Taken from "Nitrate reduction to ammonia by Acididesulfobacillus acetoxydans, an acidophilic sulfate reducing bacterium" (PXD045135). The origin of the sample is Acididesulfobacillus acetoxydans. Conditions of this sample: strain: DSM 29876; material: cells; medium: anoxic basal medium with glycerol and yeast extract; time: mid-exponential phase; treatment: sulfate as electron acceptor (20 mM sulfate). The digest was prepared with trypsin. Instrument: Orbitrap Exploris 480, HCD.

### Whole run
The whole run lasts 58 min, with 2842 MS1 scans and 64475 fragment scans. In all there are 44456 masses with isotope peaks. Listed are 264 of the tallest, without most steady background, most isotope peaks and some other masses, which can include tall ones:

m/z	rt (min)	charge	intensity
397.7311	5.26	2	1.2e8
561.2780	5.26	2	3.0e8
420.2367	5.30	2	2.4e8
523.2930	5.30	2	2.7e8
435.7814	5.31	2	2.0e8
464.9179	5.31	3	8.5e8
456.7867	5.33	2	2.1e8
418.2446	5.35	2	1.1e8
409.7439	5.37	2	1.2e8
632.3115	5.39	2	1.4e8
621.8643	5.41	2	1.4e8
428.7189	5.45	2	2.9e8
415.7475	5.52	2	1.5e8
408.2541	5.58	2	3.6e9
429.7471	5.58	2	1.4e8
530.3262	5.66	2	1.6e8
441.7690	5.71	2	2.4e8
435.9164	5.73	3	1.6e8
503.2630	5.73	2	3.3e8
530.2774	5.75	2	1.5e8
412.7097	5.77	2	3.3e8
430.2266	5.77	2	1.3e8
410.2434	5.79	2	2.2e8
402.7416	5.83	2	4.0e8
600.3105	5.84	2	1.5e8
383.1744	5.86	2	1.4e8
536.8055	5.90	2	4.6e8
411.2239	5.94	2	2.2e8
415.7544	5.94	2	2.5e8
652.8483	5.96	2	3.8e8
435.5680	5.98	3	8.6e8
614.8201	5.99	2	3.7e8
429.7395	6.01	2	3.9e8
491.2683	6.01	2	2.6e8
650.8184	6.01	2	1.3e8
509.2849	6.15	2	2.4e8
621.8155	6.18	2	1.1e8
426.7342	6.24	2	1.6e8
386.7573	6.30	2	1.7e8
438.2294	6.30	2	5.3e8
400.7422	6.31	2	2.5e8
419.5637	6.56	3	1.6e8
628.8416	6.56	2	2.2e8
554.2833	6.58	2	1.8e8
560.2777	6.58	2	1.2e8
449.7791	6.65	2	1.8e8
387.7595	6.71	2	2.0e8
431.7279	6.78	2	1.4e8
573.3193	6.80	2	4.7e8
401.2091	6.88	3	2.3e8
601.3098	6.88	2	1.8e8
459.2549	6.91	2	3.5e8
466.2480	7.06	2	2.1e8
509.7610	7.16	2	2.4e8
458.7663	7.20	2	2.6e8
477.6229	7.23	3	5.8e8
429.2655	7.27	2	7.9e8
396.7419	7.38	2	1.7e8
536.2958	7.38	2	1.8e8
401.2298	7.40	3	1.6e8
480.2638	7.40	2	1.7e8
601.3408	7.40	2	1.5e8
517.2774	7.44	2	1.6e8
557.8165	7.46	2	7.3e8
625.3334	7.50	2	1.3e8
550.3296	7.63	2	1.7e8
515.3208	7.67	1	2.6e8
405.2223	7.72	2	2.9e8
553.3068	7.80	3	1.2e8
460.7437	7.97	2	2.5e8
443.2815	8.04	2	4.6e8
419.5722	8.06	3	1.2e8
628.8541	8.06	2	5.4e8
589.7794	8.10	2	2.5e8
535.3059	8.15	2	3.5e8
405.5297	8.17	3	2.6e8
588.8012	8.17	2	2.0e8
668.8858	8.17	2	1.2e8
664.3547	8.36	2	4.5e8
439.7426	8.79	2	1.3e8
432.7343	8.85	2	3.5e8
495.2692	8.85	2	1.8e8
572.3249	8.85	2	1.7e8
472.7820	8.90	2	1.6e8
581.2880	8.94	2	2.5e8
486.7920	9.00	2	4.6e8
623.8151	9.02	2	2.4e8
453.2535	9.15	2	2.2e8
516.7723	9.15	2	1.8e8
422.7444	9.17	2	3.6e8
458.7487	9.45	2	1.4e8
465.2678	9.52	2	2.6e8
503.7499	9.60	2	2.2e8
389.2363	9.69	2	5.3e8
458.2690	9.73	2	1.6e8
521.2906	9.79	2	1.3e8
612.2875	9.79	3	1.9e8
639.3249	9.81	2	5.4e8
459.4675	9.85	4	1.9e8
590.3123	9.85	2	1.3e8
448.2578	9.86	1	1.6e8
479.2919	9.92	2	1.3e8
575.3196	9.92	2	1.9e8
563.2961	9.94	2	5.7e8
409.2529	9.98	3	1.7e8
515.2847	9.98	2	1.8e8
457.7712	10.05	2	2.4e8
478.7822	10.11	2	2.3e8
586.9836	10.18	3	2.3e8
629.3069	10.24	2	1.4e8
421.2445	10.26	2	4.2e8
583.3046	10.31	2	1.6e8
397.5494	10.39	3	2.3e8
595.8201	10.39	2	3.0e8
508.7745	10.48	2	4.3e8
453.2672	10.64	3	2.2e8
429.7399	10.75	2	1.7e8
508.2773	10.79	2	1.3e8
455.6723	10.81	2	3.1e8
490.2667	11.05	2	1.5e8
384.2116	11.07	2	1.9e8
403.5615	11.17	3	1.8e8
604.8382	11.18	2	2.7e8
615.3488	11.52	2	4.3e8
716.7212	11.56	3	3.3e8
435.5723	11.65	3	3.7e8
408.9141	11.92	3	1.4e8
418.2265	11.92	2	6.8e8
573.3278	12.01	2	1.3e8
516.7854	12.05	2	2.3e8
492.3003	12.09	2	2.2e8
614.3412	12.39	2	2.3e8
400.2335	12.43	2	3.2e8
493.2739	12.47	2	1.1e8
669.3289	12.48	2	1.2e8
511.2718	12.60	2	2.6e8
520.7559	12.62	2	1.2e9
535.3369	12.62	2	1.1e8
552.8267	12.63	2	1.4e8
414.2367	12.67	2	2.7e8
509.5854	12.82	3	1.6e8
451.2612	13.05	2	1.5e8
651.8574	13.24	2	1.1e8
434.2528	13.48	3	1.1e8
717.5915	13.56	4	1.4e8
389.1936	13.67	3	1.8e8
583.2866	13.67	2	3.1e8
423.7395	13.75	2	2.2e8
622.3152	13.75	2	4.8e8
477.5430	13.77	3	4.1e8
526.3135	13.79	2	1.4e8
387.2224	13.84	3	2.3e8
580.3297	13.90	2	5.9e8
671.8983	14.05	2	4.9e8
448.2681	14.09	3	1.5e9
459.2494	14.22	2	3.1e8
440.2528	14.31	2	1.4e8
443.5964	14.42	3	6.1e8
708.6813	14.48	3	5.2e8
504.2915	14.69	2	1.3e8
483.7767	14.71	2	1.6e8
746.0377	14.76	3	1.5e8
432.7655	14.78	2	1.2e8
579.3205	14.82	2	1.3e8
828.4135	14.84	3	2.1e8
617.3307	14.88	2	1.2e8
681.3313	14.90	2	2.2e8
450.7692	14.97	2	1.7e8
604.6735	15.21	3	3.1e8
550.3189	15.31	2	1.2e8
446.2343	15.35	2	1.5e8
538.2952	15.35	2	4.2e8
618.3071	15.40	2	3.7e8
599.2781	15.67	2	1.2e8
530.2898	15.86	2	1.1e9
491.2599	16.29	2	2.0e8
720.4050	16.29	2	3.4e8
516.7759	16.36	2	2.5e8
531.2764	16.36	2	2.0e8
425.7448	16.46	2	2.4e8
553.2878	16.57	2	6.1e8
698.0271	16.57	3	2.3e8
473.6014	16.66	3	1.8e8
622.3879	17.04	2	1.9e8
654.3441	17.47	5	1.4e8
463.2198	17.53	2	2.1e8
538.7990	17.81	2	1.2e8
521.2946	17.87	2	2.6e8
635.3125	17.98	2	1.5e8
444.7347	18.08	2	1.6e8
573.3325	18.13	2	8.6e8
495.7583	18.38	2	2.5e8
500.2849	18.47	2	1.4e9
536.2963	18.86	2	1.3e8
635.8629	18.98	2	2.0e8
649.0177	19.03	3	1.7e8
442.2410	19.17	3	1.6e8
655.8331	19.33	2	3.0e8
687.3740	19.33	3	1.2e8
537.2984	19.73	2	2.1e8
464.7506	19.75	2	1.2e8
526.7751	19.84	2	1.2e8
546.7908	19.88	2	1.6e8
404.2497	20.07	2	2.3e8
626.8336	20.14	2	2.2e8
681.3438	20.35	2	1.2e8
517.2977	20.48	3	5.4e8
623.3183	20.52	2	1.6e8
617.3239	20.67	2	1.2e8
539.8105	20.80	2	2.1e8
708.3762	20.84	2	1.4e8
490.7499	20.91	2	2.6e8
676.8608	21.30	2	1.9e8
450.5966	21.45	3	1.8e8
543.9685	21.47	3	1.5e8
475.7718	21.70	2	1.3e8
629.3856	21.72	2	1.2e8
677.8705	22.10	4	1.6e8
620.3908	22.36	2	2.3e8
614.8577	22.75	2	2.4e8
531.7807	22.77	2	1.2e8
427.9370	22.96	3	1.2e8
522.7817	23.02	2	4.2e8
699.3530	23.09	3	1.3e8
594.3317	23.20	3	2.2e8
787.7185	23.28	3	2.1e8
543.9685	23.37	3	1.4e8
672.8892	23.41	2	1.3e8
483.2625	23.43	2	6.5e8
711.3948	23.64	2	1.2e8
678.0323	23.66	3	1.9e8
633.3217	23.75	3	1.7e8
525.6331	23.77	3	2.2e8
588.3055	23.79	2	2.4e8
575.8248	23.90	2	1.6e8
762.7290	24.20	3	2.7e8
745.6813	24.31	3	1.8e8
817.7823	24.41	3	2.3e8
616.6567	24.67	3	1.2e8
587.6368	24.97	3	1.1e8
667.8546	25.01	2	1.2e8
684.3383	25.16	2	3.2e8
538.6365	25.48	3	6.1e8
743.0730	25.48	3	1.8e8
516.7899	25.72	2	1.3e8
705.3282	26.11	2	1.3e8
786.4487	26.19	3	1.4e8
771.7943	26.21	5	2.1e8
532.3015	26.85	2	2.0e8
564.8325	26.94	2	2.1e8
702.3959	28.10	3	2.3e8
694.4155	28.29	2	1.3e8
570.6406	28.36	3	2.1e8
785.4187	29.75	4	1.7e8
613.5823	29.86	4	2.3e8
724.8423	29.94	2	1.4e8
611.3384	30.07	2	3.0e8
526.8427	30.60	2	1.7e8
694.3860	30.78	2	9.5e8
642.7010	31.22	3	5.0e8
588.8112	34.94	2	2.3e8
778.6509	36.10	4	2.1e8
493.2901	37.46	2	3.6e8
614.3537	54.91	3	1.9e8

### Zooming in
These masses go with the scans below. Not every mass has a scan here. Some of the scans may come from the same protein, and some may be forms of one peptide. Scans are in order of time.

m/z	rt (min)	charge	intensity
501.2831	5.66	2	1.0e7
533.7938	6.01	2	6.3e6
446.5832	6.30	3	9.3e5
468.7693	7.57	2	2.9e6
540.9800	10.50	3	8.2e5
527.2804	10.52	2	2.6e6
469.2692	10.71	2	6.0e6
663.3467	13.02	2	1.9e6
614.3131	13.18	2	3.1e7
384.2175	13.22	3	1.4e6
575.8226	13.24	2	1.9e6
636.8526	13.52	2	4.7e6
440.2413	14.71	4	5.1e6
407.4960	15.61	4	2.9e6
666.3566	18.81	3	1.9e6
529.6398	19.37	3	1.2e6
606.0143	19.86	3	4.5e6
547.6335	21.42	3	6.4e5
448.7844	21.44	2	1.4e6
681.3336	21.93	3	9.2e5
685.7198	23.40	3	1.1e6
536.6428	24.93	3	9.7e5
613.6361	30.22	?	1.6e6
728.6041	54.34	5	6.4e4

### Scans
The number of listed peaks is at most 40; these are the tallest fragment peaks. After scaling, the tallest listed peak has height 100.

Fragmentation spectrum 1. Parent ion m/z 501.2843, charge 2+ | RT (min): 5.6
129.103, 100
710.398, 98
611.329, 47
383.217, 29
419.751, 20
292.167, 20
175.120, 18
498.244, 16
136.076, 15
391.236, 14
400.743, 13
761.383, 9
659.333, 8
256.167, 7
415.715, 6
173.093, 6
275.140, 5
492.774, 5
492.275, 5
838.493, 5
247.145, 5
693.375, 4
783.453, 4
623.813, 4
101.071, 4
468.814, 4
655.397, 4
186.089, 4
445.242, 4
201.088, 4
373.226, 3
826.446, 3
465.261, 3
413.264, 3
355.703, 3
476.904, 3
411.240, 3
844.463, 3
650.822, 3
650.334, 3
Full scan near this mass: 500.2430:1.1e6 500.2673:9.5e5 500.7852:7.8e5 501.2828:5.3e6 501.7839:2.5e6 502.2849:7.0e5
Peptide call: YKVIDHAR [99%]
Protein: Glycosyl transferase, family 1 (DEACI_0194, A0A8S0W1M8)
Fragment ions: 136.076 (imm(Y)); 175.120 (y1); 275.140 (b2-NH3); 292.167 (b2); 355.703 (y6++); 373.226 (b3-H2O); 383.217 (y3); 391.236 (b3); 411.240 (y7-NH3++); 419.751 (y7++); 492.275 (precursor-H2O++); 492.774 (precursor-NH3++); 498.244 (y4); 611.329 (y5); 693.375 (y6-NH3); 710.398 (y6); 838.493 (y7)

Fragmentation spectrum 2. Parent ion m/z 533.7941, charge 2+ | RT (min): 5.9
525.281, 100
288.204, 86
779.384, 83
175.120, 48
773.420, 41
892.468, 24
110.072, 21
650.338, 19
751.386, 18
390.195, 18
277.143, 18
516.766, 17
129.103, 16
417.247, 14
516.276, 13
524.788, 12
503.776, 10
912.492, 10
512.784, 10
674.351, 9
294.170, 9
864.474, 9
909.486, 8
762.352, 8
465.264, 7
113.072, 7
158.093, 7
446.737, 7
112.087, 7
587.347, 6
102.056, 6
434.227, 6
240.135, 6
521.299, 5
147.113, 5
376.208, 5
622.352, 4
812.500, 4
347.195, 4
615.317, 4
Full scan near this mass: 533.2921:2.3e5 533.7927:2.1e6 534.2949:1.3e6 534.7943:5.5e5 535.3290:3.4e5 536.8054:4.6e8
Peptide call: HRVQEELR [99%]
Protein: Chaperone protein ClpB (clpB, A0A8S0WGE1)
Fragment ions: 102.056 (imm(E)); 110.072 (imm(H)); 112.087 (imm(R-NH3)); 158.093 (y1-NH3); 175.120 (y1); 277.143 (b2-NH3); 288.204 (y2); 294.170 (b2); 376.208 (b3-NH3); 390.195 (b6++); 417.247 (y3); 446.737 (b7++); 465.264 (y7++); 521.299 (b4); 524.788 (precursor-H2O++); 525.281 (precursor-NH3++); 650.338 (b5); 674.351 (y5); 751.386 (a6); 762.352 (b6-NH3); 773.420 (y6); 779.384 (b6); 864.474 (a7); 892.468 (b7); 912.492 (y7-NH3)

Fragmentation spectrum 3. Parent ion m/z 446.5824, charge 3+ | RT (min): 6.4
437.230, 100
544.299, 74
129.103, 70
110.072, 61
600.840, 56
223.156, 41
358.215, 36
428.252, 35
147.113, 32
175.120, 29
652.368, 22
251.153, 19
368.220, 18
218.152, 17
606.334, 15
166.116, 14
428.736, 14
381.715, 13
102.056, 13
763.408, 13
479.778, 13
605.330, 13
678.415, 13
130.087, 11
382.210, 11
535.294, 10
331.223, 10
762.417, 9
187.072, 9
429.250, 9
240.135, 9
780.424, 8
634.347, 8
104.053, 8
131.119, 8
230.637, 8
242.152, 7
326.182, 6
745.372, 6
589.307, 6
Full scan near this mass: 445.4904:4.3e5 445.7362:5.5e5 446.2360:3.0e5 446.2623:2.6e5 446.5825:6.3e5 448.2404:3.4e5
Peptide call: HIEKDAALERR [99%]
Protein: Chaperone protein ClpB (clpB, A0A8S0WGE1)
Fragment ions: 102.056 (imm(E)); 110.072 (imm(H)); 166.116 (y2++); 175.120 (y1); 187.072 (internal DA); 223.156 (a2); 230.637 (y3++); 251.153 (b2); 331.223 (y2); 358.215 (y6++); 479.778 (y8++); 535.294 (y9-H2O++); 544.299 (y9++); 600.840 (y10++)

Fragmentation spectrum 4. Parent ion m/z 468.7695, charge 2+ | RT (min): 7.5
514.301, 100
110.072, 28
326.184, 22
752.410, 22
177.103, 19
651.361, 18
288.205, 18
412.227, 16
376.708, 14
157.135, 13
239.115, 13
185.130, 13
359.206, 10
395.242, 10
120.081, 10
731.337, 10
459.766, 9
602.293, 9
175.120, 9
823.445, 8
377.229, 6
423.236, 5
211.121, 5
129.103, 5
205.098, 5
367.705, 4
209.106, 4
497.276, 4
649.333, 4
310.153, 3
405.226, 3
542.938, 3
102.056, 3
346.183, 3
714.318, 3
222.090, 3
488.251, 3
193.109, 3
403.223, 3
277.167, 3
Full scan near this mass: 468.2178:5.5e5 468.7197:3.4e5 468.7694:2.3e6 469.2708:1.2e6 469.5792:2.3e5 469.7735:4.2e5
Peptide call: LATHPELR [99%]
Protein: Glycosyl transferase, family 1 (DEACI_0194, A0A8S0W1M8)
Fragment ions: 102.056 (imm(E)); 110.072 (imm(H)); 157.135 (a2); 175.120 (y1); 185.130 (b2); 211.121 (internal TH-CO); 239.115 (internal TH); 288.205 (y2); 310.153 (internal ATH); 326.184 (y5++); 367.705 (y6-H2O++); 376.708 (y6++); 395.242 (a4); 403.223 (y7-H2O++); 405.226 (b4-H2O); 412.227 (y7++); 423.236 (b4); 459.766 (precursor-H2O++); 497.276 (y4-NH3); 514.301 (y4); 649.333 (b6); 651.361 (y5); 752.410 (y6); 823.445 (y7)
Further peaks fit a co-eluting peptide: GFENEPSR, charge 2, m/z 468.22; its peaks: 205.098 (b2); 359.206 (y3); 488.251 (y4); 602.293 (y5); 731.337 (y6)

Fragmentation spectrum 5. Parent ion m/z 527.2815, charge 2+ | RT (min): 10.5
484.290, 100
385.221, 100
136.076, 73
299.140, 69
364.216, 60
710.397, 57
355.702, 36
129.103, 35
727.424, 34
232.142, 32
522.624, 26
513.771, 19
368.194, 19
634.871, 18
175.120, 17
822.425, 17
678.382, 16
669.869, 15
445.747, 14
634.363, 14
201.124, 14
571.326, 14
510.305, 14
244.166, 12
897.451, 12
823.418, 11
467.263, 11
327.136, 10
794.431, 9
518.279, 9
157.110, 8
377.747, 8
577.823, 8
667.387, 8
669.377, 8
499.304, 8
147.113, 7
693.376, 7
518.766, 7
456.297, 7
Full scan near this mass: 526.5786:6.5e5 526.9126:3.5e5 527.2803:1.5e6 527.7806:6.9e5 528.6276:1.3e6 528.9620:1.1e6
Peptide call: YYPLREGR [99%]
Protein: 4Fe-4S ferredoxin-type, iron-sulphur binding domain protein (DEACI_1720, A0A8S0WQF6)
Fragment ions: 136.076 (imm(Y)); 157.110 (y1-H2O); 175.120 (y1); 232.142 (y2); 299.140 (a2); 327.136 (b2); 355.702 (y6-NH3++); 364.216 (y6++); 445.747 (y7++); 518.279 (precursor-H2O++); 518.766 (precursor-NH3++); 693.376 (b5); 710.397 (y6-NH3); 727.424 (y6); 822.425 (b6)

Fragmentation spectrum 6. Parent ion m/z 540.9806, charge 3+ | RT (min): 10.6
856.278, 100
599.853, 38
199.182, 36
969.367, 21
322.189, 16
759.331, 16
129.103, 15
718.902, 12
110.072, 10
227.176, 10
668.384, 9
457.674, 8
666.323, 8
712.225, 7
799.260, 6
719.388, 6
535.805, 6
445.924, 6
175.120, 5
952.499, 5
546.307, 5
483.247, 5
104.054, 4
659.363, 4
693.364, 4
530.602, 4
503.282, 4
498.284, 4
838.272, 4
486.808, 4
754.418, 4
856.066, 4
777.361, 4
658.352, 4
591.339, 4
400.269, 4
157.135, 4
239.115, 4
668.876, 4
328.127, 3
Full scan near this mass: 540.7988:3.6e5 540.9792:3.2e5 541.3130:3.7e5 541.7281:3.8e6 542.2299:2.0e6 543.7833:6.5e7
Against scan 4, the neutral mass is about 684.40 Da heavier. Moved by the same mass, divided by the ion's charge: that scan's y5++ to 668.384 (y11++ here), y6++ to 718.902 (y12++ here), y7++ to 754.418 (y13++ here).
Peptide call: LATHPELRTELGRK [90%]
Protein: Glycosyl transferase, family 1 (DEACI_0194, A0A8S0W1M8)
Fragment ions: 110.072 (imm(H)); 129.103 (y1-H2O); 157.135 (a2); 445.924 (y11+++); 486.808 (y8++); 591.339 (y10-NH3++); 599.853 (y10++); 659.363 (y11-H2O++); 668.384 (y11++); 718.902 (y12++); 754.418 (y13++)

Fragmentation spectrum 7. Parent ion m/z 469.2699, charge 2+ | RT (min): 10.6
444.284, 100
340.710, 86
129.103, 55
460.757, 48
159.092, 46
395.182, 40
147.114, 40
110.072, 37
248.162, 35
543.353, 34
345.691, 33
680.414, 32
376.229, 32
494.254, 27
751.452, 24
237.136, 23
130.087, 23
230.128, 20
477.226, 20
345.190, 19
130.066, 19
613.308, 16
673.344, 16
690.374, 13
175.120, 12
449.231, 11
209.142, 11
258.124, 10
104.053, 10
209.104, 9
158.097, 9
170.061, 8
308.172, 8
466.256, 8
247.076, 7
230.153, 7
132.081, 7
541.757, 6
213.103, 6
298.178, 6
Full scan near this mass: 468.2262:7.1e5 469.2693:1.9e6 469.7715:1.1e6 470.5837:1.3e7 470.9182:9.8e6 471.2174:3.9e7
Peptide call: WAHVPVTK [99%]
Protein: Chaperone protein ClpB (clpB, A0A8S0WGE1)
Fragment ions: 110.072 (imm(H)); 129.103 (y1-H2O); 130.087 (y1-NH3); 147.114 (y1); 159.092 (imm(W)); 209.104 (internal AH); 209.142 (internal HV-CO); 230.128 (a2); 230.153 (y2-H2O); 237.136 (internal HV); 248.162 (y2); 258.124 (b2); 298.178 (internal PVT); 308.172 (internal AHV); 340.710 (y6++); 345.691 (b6++); 376.229 (y7++); 395.182 (b3); 444.284 (y4); 460.757 (precursor-NH3++); 466.256 (a4); 494.254 (b4); 543.353 (y5); 680.414 (y6); 690.374 (b6); 751.452 (y7)

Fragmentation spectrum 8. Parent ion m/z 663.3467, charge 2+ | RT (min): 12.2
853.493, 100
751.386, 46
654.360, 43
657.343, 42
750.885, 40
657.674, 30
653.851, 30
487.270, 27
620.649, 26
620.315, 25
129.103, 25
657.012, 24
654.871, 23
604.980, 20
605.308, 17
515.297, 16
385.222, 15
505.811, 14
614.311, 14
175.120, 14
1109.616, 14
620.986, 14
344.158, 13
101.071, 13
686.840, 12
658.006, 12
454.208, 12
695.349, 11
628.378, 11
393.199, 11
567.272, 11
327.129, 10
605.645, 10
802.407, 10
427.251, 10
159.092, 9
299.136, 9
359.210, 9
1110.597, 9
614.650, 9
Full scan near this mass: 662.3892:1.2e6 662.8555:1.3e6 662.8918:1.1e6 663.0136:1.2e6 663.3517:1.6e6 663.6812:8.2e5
Peptide call: QSGAQ[+0.9840]PQLGVSPR [60%]; QSGAQPQLGVSPR selected as M+1 [35%]
Protein: Chaperone protein ClpB (clpB, A0A8S0WGE1)
Fragment ions for the first candidate: 101.071 (a1); 175.120 (y1); 327.129 (b4-NH3); 344.158 (b4); 427.251 (y8++); 515.297 (y5); 628.378 (y6); 853.493 (y8); 1110.597 (y11)

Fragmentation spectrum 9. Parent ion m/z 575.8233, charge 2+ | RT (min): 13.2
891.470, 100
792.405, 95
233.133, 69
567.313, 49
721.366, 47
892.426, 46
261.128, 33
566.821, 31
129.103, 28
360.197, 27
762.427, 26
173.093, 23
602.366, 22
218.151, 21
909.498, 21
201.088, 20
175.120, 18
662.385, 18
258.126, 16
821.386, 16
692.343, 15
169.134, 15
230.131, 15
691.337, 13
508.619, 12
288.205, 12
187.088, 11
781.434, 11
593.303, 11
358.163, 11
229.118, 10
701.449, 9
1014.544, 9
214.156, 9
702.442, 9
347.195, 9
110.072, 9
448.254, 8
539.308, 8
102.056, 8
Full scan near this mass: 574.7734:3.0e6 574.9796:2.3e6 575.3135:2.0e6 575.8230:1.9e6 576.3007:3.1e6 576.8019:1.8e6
Peptide call: QLQELNHLR [99%]
Protein: Acetyl-CoA carboxylase (DEACI_2480, A0A8S0WZ59)
Fragment ions: 102.056 (imm(E)); 110.072 (imm(H)); 175.120 (y1); 214.156 (a2); 288.205 (y2); 539.308 (y4); 566.821 (precursor-H2O++); 567.313 (precursor-NH3++); 781.434 (y6); 909.498 (y7)
Further peaks fit a co-eluting peptide: M[+15.9949]IVAGASAYPR, charge 2, m/z 576.30; its peaks: 261.128 (b2); 360.197 (b3); 721.366 (y7); 792.405 (y8); 891.470 (y9)

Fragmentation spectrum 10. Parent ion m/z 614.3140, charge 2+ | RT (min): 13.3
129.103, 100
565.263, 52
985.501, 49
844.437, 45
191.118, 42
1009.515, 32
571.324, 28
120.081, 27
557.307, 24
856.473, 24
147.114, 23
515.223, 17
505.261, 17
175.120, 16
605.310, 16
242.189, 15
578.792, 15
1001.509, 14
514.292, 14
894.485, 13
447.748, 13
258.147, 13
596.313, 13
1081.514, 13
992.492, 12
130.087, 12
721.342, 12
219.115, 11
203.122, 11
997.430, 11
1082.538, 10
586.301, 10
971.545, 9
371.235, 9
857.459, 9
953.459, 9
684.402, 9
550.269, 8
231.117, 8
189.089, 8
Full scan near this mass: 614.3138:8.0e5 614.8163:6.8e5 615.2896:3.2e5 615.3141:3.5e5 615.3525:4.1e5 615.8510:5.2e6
Peptide call: AFDTNRFTQK [99%]
Protein: Chaperone protein ClpB (clpB, A0A8S0WGE1)
Fragment ions: 120.081 (imm(F)); 129.103 (y1-H2O); 130.087 (y1-NH3); 147.114 (y1); 191.118 (a2); 219.115 (b2); 258.147 (y2-NH3); 447.748 (y7++); 505.261 (y8++); 578.792 (y9++); 605.310 (precursor-H2O++); 894.485 (y7); 953.459 (b8); 992.492 (y8-NH3); 1009.515 (y8); 1081.514 (b9)

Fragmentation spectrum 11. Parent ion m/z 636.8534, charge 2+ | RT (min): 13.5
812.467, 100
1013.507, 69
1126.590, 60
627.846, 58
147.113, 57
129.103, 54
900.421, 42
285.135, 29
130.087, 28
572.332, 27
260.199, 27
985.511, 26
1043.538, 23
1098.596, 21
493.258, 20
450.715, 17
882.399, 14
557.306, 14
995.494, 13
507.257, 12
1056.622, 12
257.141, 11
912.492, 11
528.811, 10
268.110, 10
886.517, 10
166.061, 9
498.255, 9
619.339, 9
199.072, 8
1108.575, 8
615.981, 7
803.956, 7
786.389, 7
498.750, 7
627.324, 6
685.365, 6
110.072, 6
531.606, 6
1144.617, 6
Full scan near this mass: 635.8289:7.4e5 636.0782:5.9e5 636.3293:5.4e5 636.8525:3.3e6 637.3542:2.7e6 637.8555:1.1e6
Peptide call: ESGLNRENLLK [99%]
Protein: Chaperone protein ClpB (clpB, A0A8S0WGE1)
Fragment ions: 129.103 (y1-H2O); 130.087 (y1-NH3); 147.113 (y1); 199.072 (b2-H2O); 260.199 (y2); 450.715 (b8++); 498.255 (b9-H2O++); 507.257 (b9++); 528.811 (y9++); 572.332 (y10++); 627.846 (precursor-H2O++); 886.517 (y7); 900.421 (b8); 985.511 (a9); 995.494 (b9-H2O); 1013.507 (b9); 1056.622 (y9); 1098.596 (a10); 1108.575 (b10-H2O); 1126.590 (b10)

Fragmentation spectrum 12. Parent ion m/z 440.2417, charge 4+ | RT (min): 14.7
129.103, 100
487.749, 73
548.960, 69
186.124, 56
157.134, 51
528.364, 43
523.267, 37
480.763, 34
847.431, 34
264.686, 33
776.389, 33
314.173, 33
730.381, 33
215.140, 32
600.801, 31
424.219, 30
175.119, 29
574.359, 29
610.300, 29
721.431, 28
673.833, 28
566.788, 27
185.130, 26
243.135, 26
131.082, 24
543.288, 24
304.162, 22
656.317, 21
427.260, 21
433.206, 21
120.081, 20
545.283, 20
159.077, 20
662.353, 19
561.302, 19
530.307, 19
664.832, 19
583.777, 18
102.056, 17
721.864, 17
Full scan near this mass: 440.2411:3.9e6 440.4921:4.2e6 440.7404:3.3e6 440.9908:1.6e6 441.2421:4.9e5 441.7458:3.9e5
Peptide call: LGKIEQELANTKEER [99%]
Protein: Chaperone protein ClpB (clpB, A0A8S0WGE1)
Fragment ions: 102.056 (imm(E)); 175.119 (y1); 304.162 (y2); 314.173 (internal ELA); 424.219 (y7++); 433.206 (y3); 480.763 (y8++); 543.288 (y4-H2O); 545.283 (y9++); 548.960 (y14+++); 561.302 (y4); 600.801 (y10-NH3++); 662.353 (y5); 664.832 (y11-H2O++); 673.833 (y11++); 721.864 (y12-NH3++); 730.381 (y12++); 776.389 (y6); 847.431 (y7)

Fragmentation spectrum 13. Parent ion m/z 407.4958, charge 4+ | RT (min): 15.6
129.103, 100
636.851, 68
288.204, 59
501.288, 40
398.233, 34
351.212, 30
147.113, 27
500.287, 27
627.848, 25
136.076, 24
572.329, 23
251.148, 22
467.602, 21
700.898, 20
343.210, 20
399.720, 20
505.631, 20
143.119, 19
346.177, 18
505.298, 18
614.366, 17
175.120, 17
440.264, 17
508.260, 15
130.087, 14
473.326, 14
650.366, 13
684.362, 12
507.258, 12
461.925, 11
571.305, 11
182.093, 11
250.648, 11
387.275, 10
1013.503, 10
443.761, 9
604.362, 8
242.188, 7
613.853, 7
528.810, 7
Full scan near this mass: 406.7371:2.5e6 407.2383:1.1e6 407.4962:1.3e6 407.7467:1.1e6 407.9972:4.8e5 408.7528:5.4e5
Compared with scan 11, the neutral mass is about 354.26 Da heavier. The peaks in common include scan 11's y1, y9++ and y10++. Moved by the same mass, divided by the ion's charge: that scan's b8++ to 627.848 (b11++ here).
Peptide call: ILKESGLNRENLLK [99%]
Protein: Chaperone protein ClpB (clpB, A0A8S0WGE1)
Fragment ions: 129.103 (y1-H2O); 130.087 (y1-NH3); 147.113 (y1); 242.188 (y2-H2O); 443.761 (y7++); 467.602 (y12+++); 505.298 (y13+++); 505.631 (y13+++ 13C); 528.810 (y9++); 572.329 (y10++); 627.848 (b11++); 636.851 (y11++); 700.898 (y12++)

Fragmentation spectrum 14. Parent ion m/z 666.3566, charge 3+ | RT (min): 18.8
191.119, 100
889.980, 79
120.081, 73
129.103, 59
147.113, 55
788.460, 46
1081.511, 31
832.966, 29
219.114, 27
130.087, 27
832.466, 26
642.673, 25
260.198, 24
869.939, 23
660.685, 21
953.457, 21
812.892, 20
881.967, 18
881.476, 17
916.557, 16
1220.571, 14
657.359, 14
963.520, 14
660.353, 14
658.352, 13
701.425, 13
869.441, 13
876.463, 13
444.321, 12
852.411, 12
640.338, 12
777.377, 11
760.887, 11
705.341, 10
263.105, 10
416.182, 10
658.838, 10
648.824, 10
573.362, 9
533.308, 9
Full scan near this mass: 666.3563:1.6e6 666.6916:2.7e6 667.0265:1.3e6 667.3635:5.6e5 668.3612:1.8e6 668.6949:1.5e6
Relative to scan 10, the neutral mass is about 769.43 Da heavier. Recurring here: that scan's b2, b8, b9 and y1. Shifted by that mass, divided by the ion's charge: that scan's y7++ to 832.466 (y14++ here), y8++ to 889.980 (y15++ here), y9++ to 963.520 (y16++ here).
Peptide call: AFDTNRFTQKSQEAIIK [99%]
Protein: Chaperone protein ClpB (clpB, A0A8S0WGE1)
Fragment ions: 120.081 (imm(F)); 129.103 (y1-H2O); 130.087 (y1-NH3); 147.113 (y1); 191.119 (a2); 219.114 (b2); 260.198 (y2); 263.105 (internal FD); 416.182 (internal SQEA); 444.321 (y4); 573.362 (y5); 648.824 (b11++); 660.353 (precursor-H2O+++); 660.685 (precursor-NH3+++); 701.425 (y6); 705.341 (b6); 777.377 (b13++); 788.460 (y7); 812.892 (b14++); 832.466 (y14++); 832.966 (y14++ 13C); 852.411 (b7); 869.441 (b15++); 869.939 (b15++ 13C); 881.476 (y15-NH3++); 889.980 (y15++); 916.557 (y8); 953.457 (b8); 963.520 (y16++); 1081.511 (b9)

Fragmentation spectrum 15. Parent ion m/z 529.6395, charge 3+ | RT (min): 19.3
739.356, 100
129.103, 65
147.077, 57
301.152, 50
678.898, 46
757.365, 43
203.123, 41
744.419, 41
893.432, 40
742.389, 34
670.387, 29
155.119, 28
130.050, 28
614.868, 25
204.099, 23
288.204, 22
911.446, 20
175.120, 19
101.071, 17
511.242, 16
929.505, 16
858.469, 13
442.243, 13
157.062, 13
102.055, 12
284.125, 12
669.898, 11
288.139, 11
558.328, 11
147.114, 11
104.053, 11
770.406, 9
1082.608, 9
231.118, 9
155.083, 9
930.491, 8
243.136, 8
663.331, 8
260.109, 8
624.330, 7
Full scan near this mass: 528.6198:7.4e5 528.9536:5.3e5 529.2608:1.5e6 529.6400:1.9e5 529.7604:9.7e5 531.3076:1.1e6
Peptide call: VMQLEIEREALKK [90%]
Protein: Chaperone protein ClpB (clpB, A0A8S0WGE1)
Fragment ions: 101.071 (imm(Q)); 102.055 (imm(E)); 104.053 (imm(M)); 129.103 (y1-H2O); 147.114 (y1); 203.123 (a2); 231.118 (b2); 558.328 (y9++); 614.868 (y10++); 669.898 (y11-H2O++); 670.387 (y11-NH3++); 678.898 (y11++); 744.419 (y12++)
Further peaks fit a co-eluting peptide: EWGRLDPGQ, charge 2, m/z 529.26; its peaks: 147.077 (y1); 204.099 (y2); 301.152 (y3); 742.389 (y7); 757.365 (b6); 911.446 (b8)

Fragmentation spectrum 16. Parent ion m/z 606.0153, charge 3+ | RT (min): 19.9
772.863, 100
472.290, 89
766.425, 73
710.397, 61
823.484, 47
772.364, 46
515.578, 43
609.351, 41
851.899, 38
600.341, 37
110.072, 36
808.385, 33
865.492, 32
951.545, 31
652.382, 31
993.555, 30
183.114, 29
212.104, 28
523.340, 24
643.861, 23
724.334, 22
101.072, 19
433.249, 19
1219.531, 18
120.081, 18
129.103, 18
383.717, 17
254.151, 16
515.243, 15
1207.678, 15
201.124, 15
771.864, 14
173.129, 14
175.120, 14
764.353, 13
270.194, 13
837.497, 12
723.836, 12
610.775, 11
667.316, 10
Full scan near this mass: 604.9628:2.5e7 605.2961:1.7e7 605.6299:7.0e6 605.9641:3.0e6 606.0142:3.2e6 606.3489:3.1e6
Peptide call: RLPGVENVQLTHPSIR [99%]
Protein: 4Fe-4S ferredoxin-type, iron-sulphur binding domain protein (DEACI_1720, A0A8S0WQF6)
Fragment ions: 101.072 (imm(Q)); 110.072 (imm(H)); 173.129 (internal SI-CO); 175.120 (y1); 183.114 (internal SI-H2O); 201.124 (internal SI); 254.151 (internal PGV); 270.194 (b2); 383.717 (b7++); 433.249 (b8++); 472.290 (y4); 523.340 (b5); 600.341 (precursor-NH3+++); 609.351 (y5); 652.382 (b6); 710.397 (y6); 766.425 (b7); 823.484 (y7); 837.497 (a8); 865.492 (b8); 951.545 (y8); 993.555 (b9); 1207.678 (b11)

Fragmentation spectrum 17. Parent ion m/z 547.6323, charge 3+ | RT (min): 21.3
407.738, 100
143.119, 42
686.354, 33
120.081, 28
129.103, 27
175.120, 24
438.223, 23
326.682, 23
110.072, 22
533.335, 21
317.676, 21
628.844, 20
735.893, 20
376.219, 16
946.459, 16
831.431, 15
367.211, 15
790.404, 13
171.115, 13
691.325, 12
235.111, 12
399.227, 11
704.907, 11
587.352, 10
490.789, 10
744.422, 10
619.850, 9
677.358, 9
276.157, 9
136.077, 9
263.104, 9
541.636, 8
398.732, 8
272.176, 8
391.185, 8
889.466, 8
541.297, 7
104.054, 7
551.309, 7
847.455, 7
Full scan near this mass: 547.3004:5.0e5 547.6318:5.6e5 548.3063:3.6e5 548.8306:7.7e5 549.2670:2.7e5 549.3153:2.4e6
Peptide call: GLVDDVIDPRETRR [90%]
Protein: Acetyl-CoA carboxylase (DEACI_2480, A0A8S0WZ59)
Fragment ions: 143.119 (a2); 171.115 (b2); 175.120 (y1); 398.732 (y6-H2O++); 399.227 (y6-NH3++); 407.738 (y6++); 541.636 (precursor-H2O+++); 628.844 (y10++); 677.358 (y11-H2O++); 686.354 (y11++); 735.893 (y12++)
Further peaks fit a co-eluting peptide: RGSHITVVVGDKKED, charge 3, m/z 547.30; its peaks: 391.185 (y3); 438.223 (b4); 551.309 (b5); 691.325 (y6); 790.404 (y7); 889.466 (y8)

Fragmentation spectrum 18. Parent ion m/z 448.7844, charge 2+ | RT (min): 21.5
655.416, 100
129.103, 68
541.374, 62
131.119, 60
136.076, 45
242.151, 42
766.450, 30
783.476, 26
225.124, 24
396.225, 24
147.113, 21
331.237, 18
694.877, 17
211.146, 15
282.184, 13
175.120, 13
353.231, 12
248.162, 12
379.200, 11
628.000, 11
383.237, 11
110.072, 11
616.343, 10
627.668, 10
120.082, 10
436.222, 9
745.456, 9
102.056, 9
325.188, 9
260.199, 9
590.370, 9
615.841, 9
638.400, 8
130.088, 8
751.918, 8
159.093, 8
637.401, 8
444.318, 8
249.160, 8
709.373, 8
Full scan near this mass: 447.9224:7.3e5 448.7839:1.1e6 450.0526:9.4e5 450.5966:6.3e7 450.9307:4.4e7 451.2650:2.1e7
Peptide call: LQNPLALK [99%]
Protein: Chaperone protein ClpB (clpB, A0A8S0WGE1)
Fragment ions: 129.103 (y1-H2O); 130.088 (y1-NH3); 147.113 (y1); 211.146 (internal PL); 225.124 (b2-NH3); 242.151 (b2); 260.199 (y2); 282.184 (internal PLA); 325.188 (internal NPL); 331.237 (y3); 396.225 (internal NPLA); 436.222 (b4-NH3); 444.318 (y4); 541.374 (y5); 655.416 (y6); 766.450 (y7-NH3); 783.476 (y7)

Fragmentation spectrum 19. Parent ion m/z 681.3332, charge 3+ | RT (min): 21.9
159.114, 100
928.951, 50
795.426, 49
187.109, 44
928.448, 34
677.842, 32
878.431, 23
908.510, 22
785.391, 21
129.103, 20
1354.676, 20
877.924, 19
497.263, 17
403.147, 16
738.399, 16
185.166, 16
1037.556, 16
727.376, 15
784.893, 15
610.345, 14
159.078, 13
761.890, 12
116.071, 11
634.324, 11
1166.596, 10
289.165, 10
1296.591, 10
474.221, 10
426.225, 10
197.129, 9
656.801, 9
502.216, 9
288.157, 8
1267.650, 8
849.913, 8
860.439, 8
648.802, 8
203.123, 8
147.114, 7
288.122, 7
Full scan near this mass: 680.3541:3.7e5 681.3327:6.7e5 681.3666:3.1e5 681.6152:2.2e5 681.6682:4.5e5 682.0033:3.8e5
Peptide call: SVTGEDVSTEELGGALAHNR [99%]
Protein: Acetyl-CoA carboxylase (DEACI_2480, A0A8S0WZ59)
Fragment ions: 159.078 (internal TG); 159.114 (a2); 187.109 (b2); 288.122 (internal TGE); 288.157 (b3); 289.165 (y2); 403.147 (internal TGED); 426.225 (y3); 474.221 (b5); 497.263 (y4); 610.345 (y5); 634.324 (y12++); 677.842 (y13++); 727.376 (y14++); 738.399 (y7); 784.893 (y15++); 785.391 (y15++ 13C); 795.426 (y8); 877.924 (y17++); 878.431 (y17++ 13C); 908.510 (y9); 928.448 (y18++); 928.951 (y18++ 13C); 1037.556 (y10); 1166.596 (y11); 1267.650 (y12); 1354.676 (y13)

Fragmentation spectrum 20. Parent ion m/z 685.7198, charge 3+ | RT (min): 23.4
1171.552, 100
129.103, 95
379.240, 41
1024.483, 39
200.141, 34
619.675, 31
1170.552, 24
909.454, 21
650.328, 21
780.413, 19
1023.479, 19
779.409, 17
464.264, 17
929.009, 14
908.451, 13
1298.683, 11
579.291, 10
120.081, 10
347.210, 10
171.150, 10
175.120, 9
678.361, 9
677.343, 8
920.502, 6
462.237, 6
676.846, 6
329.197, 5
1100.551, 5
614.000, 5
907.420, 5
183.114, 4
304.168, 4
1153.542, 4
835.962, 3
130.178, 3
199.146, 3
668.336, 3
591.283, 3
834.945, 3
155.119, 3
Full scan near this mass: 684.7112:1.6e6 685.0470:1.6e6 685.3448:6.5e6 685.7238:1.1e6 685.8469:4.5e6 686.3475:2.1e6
Peptide call: VVPLEPTRQYDVRDVIR [90%]
Protein: Acetyl-CoA carboxylase (DEACI_2480, A0A8S0WZ59)
Fragment ions: 171.150 (a2); 175.120 (y1); 199.146 (b2); 379.240 (y6++); 619.675 (y15+++); 834.945 (b14++); 920.502 (y15-NH3++); 929.009 (y15++); 1298.683 (b11)
Further peaks fit a co-eluting peptide: AKFDETVDAAFR, charge 2, m/z 685.34; its peaks: 200.141 (b2); 347.210 (b3); 462.237 (b4); 464.264 (y4); 579.291 (y5); 591.283 (b5); 678.361 (y6); 779.409 (y7); 908.451 (y8); 1023.479 (y9); 1170.552 (y10)

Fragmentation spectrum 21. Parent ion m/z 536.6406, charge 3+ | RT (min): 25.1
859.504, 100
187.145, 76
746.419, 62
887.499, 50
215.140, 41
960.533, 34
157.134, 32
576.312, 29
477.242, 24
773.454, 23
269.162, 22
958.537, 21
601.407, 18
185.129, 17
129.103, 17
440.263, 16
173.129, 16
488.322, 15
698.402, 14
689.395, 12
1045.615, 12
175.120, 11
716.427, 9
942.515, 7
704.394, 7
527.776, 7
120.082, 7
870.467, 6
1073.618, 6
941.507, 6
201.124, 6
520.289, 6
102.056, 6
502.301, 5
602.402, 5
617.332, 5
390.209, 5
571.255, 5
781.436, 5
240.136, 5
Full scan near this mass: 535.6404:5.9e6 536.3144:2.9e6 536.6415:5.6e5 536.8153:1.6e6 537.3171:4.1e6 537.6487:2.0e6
Peptide call: SIEKQLQELNHLR [90%]
Protein: Acetyl-CoA carboxylase (DEACI_2480, A0A8S0WZ59)
Fragment ions: 102.056 (imm(E)); 173.129 (a2); 175.120 (y1); 201.124 (b2); 704.394 (y11++); 781.436 (y6)
Further peaks fit a co-eluting peptide: LANGDLSLLR, charge 2, m/z 536.32; its peaks: 185.129 (b2); 488.322 (y4); 601.407 (y5); 716.427 (y6); 773.454 (y7); 887.499 (y8); 958.537 (y9)

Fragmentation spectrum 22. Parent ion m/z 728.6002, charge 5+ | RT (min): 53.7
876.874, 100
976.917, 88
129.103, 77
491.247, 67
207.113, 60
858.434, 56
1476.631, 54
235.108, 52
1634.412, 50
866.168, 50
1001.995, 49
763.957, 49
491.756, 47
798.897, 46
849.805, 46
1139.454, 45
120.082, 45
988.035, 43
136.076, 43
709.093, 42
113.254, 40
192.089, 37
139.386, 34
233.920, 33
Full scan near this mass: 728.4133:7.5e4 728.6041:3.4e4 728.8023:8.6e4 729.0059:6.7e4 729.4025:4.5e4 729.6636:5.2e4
Peptide call: unidentified

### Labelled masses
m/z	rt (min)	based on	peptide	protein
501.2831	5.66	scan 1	YKVIDHAR	Glycosyl transferase, family 1 (A0A8S0W1M8)
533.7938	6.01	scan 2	HRVQEELR	clpB
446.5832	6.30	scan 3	HIEKDAALERR	clpB
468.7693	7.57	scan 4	LATHPELR	Glycosyl transferase, family 1 (A0A8S0W1M8)
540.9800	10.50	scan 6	LATHPELRTELGRK	Glycosyl transferase, family 1 (A0A8S0W1M8)
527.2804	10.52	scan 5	YYPLREGR	4Fe-4S ferredoxin-type, iron-sulphur binding domain protein (A0A8S0WQF6)
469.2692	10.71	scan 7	WAHVPVTK	clpB
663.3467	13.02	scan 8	QSGAQ[+0.9840]PQLGVSPR (uncertain)	clpB
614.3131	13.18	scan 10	AFDTNRFTQK	clpB
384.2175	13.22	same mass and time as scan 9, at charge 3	QLQELNHLR	Acetyl-CoA carboxylase (A0A8S0WZ59)
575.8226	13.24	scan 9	QLQELNHLR	Acetyl-CoA carboxylase (A0A8S0WZ59)
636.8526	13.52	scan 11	ESGLNRENLLK	clpB
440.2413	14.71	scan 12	LGKIEQELANTKEER	clpB
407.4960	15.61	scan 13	ILKESGLNRENLLK	clpB
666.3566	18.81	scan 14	AFDTNRFTQKSQEAIIK	clpB
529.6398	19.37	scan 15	VMQLEIEREALKK	clpB
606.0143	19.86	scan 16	RLPGVENVQLTHPSIR	4Fe-4S ferredoxin-type, iron-sulphur binding domain protein (A0A8S0WQF6)
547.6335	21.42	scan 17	GLVDDVIDPRETRR	Acetyl-CoA carboxylase (A0A8S0WZ59)
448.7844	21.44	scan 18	LQNPLALK	clpB
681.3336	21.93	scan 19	SVTGEDVSTEELGGALAHNR	Acetyl-CoA carboxylase (A0A8S0WZ59)
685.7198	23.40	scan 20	VVPLEPTRQYDVRDVIR	Acetyl-CoA carboxylase (A0A8S0WZ59)
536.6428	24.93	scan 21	SIEKQLQELNHLR	Acetyl-CoA carboxylase (A0A8S0WZ59)
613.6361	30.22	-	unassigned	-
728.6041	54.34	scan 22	unassigned	-

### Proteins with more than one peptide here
- Scans 1, 4 and 6: 3 peptides of Glycosyl transferase, family 1 (DEACI_0194, A0A8S0W1M8). These scans cover residues 50-57 and 357-370 of its 436 residues.
- Scans 2, 3, 7, 8, 10, 11, 12, 13, 14, 15 and 18: 11 peptides of Chaperone protein ClpB (clpB, A0A8S0WGE1). These scans cover residues 2-18, 76-88, 128-141, 324-334, 421-433, 443-457, 546-553, 743-750 and 829-836 of its 865 residues.
- Scans 5 and 16: 2 peptides of 4Fe-4S ferredoxin-type, iron-sulphur binding domain protein (DEACI_1720, A0A8S0WQF6). These scans cover residues 159-182 of its 200 residues.
- Scans 9, 17, 19, 20 and 21: 5 peptides of Acetyl-CoA carboxylase (DEACI_2480, A0A8S0WZ59). These scans cover residues 2-14, 202-221, 273-289 and 476-489 of its 515 residues.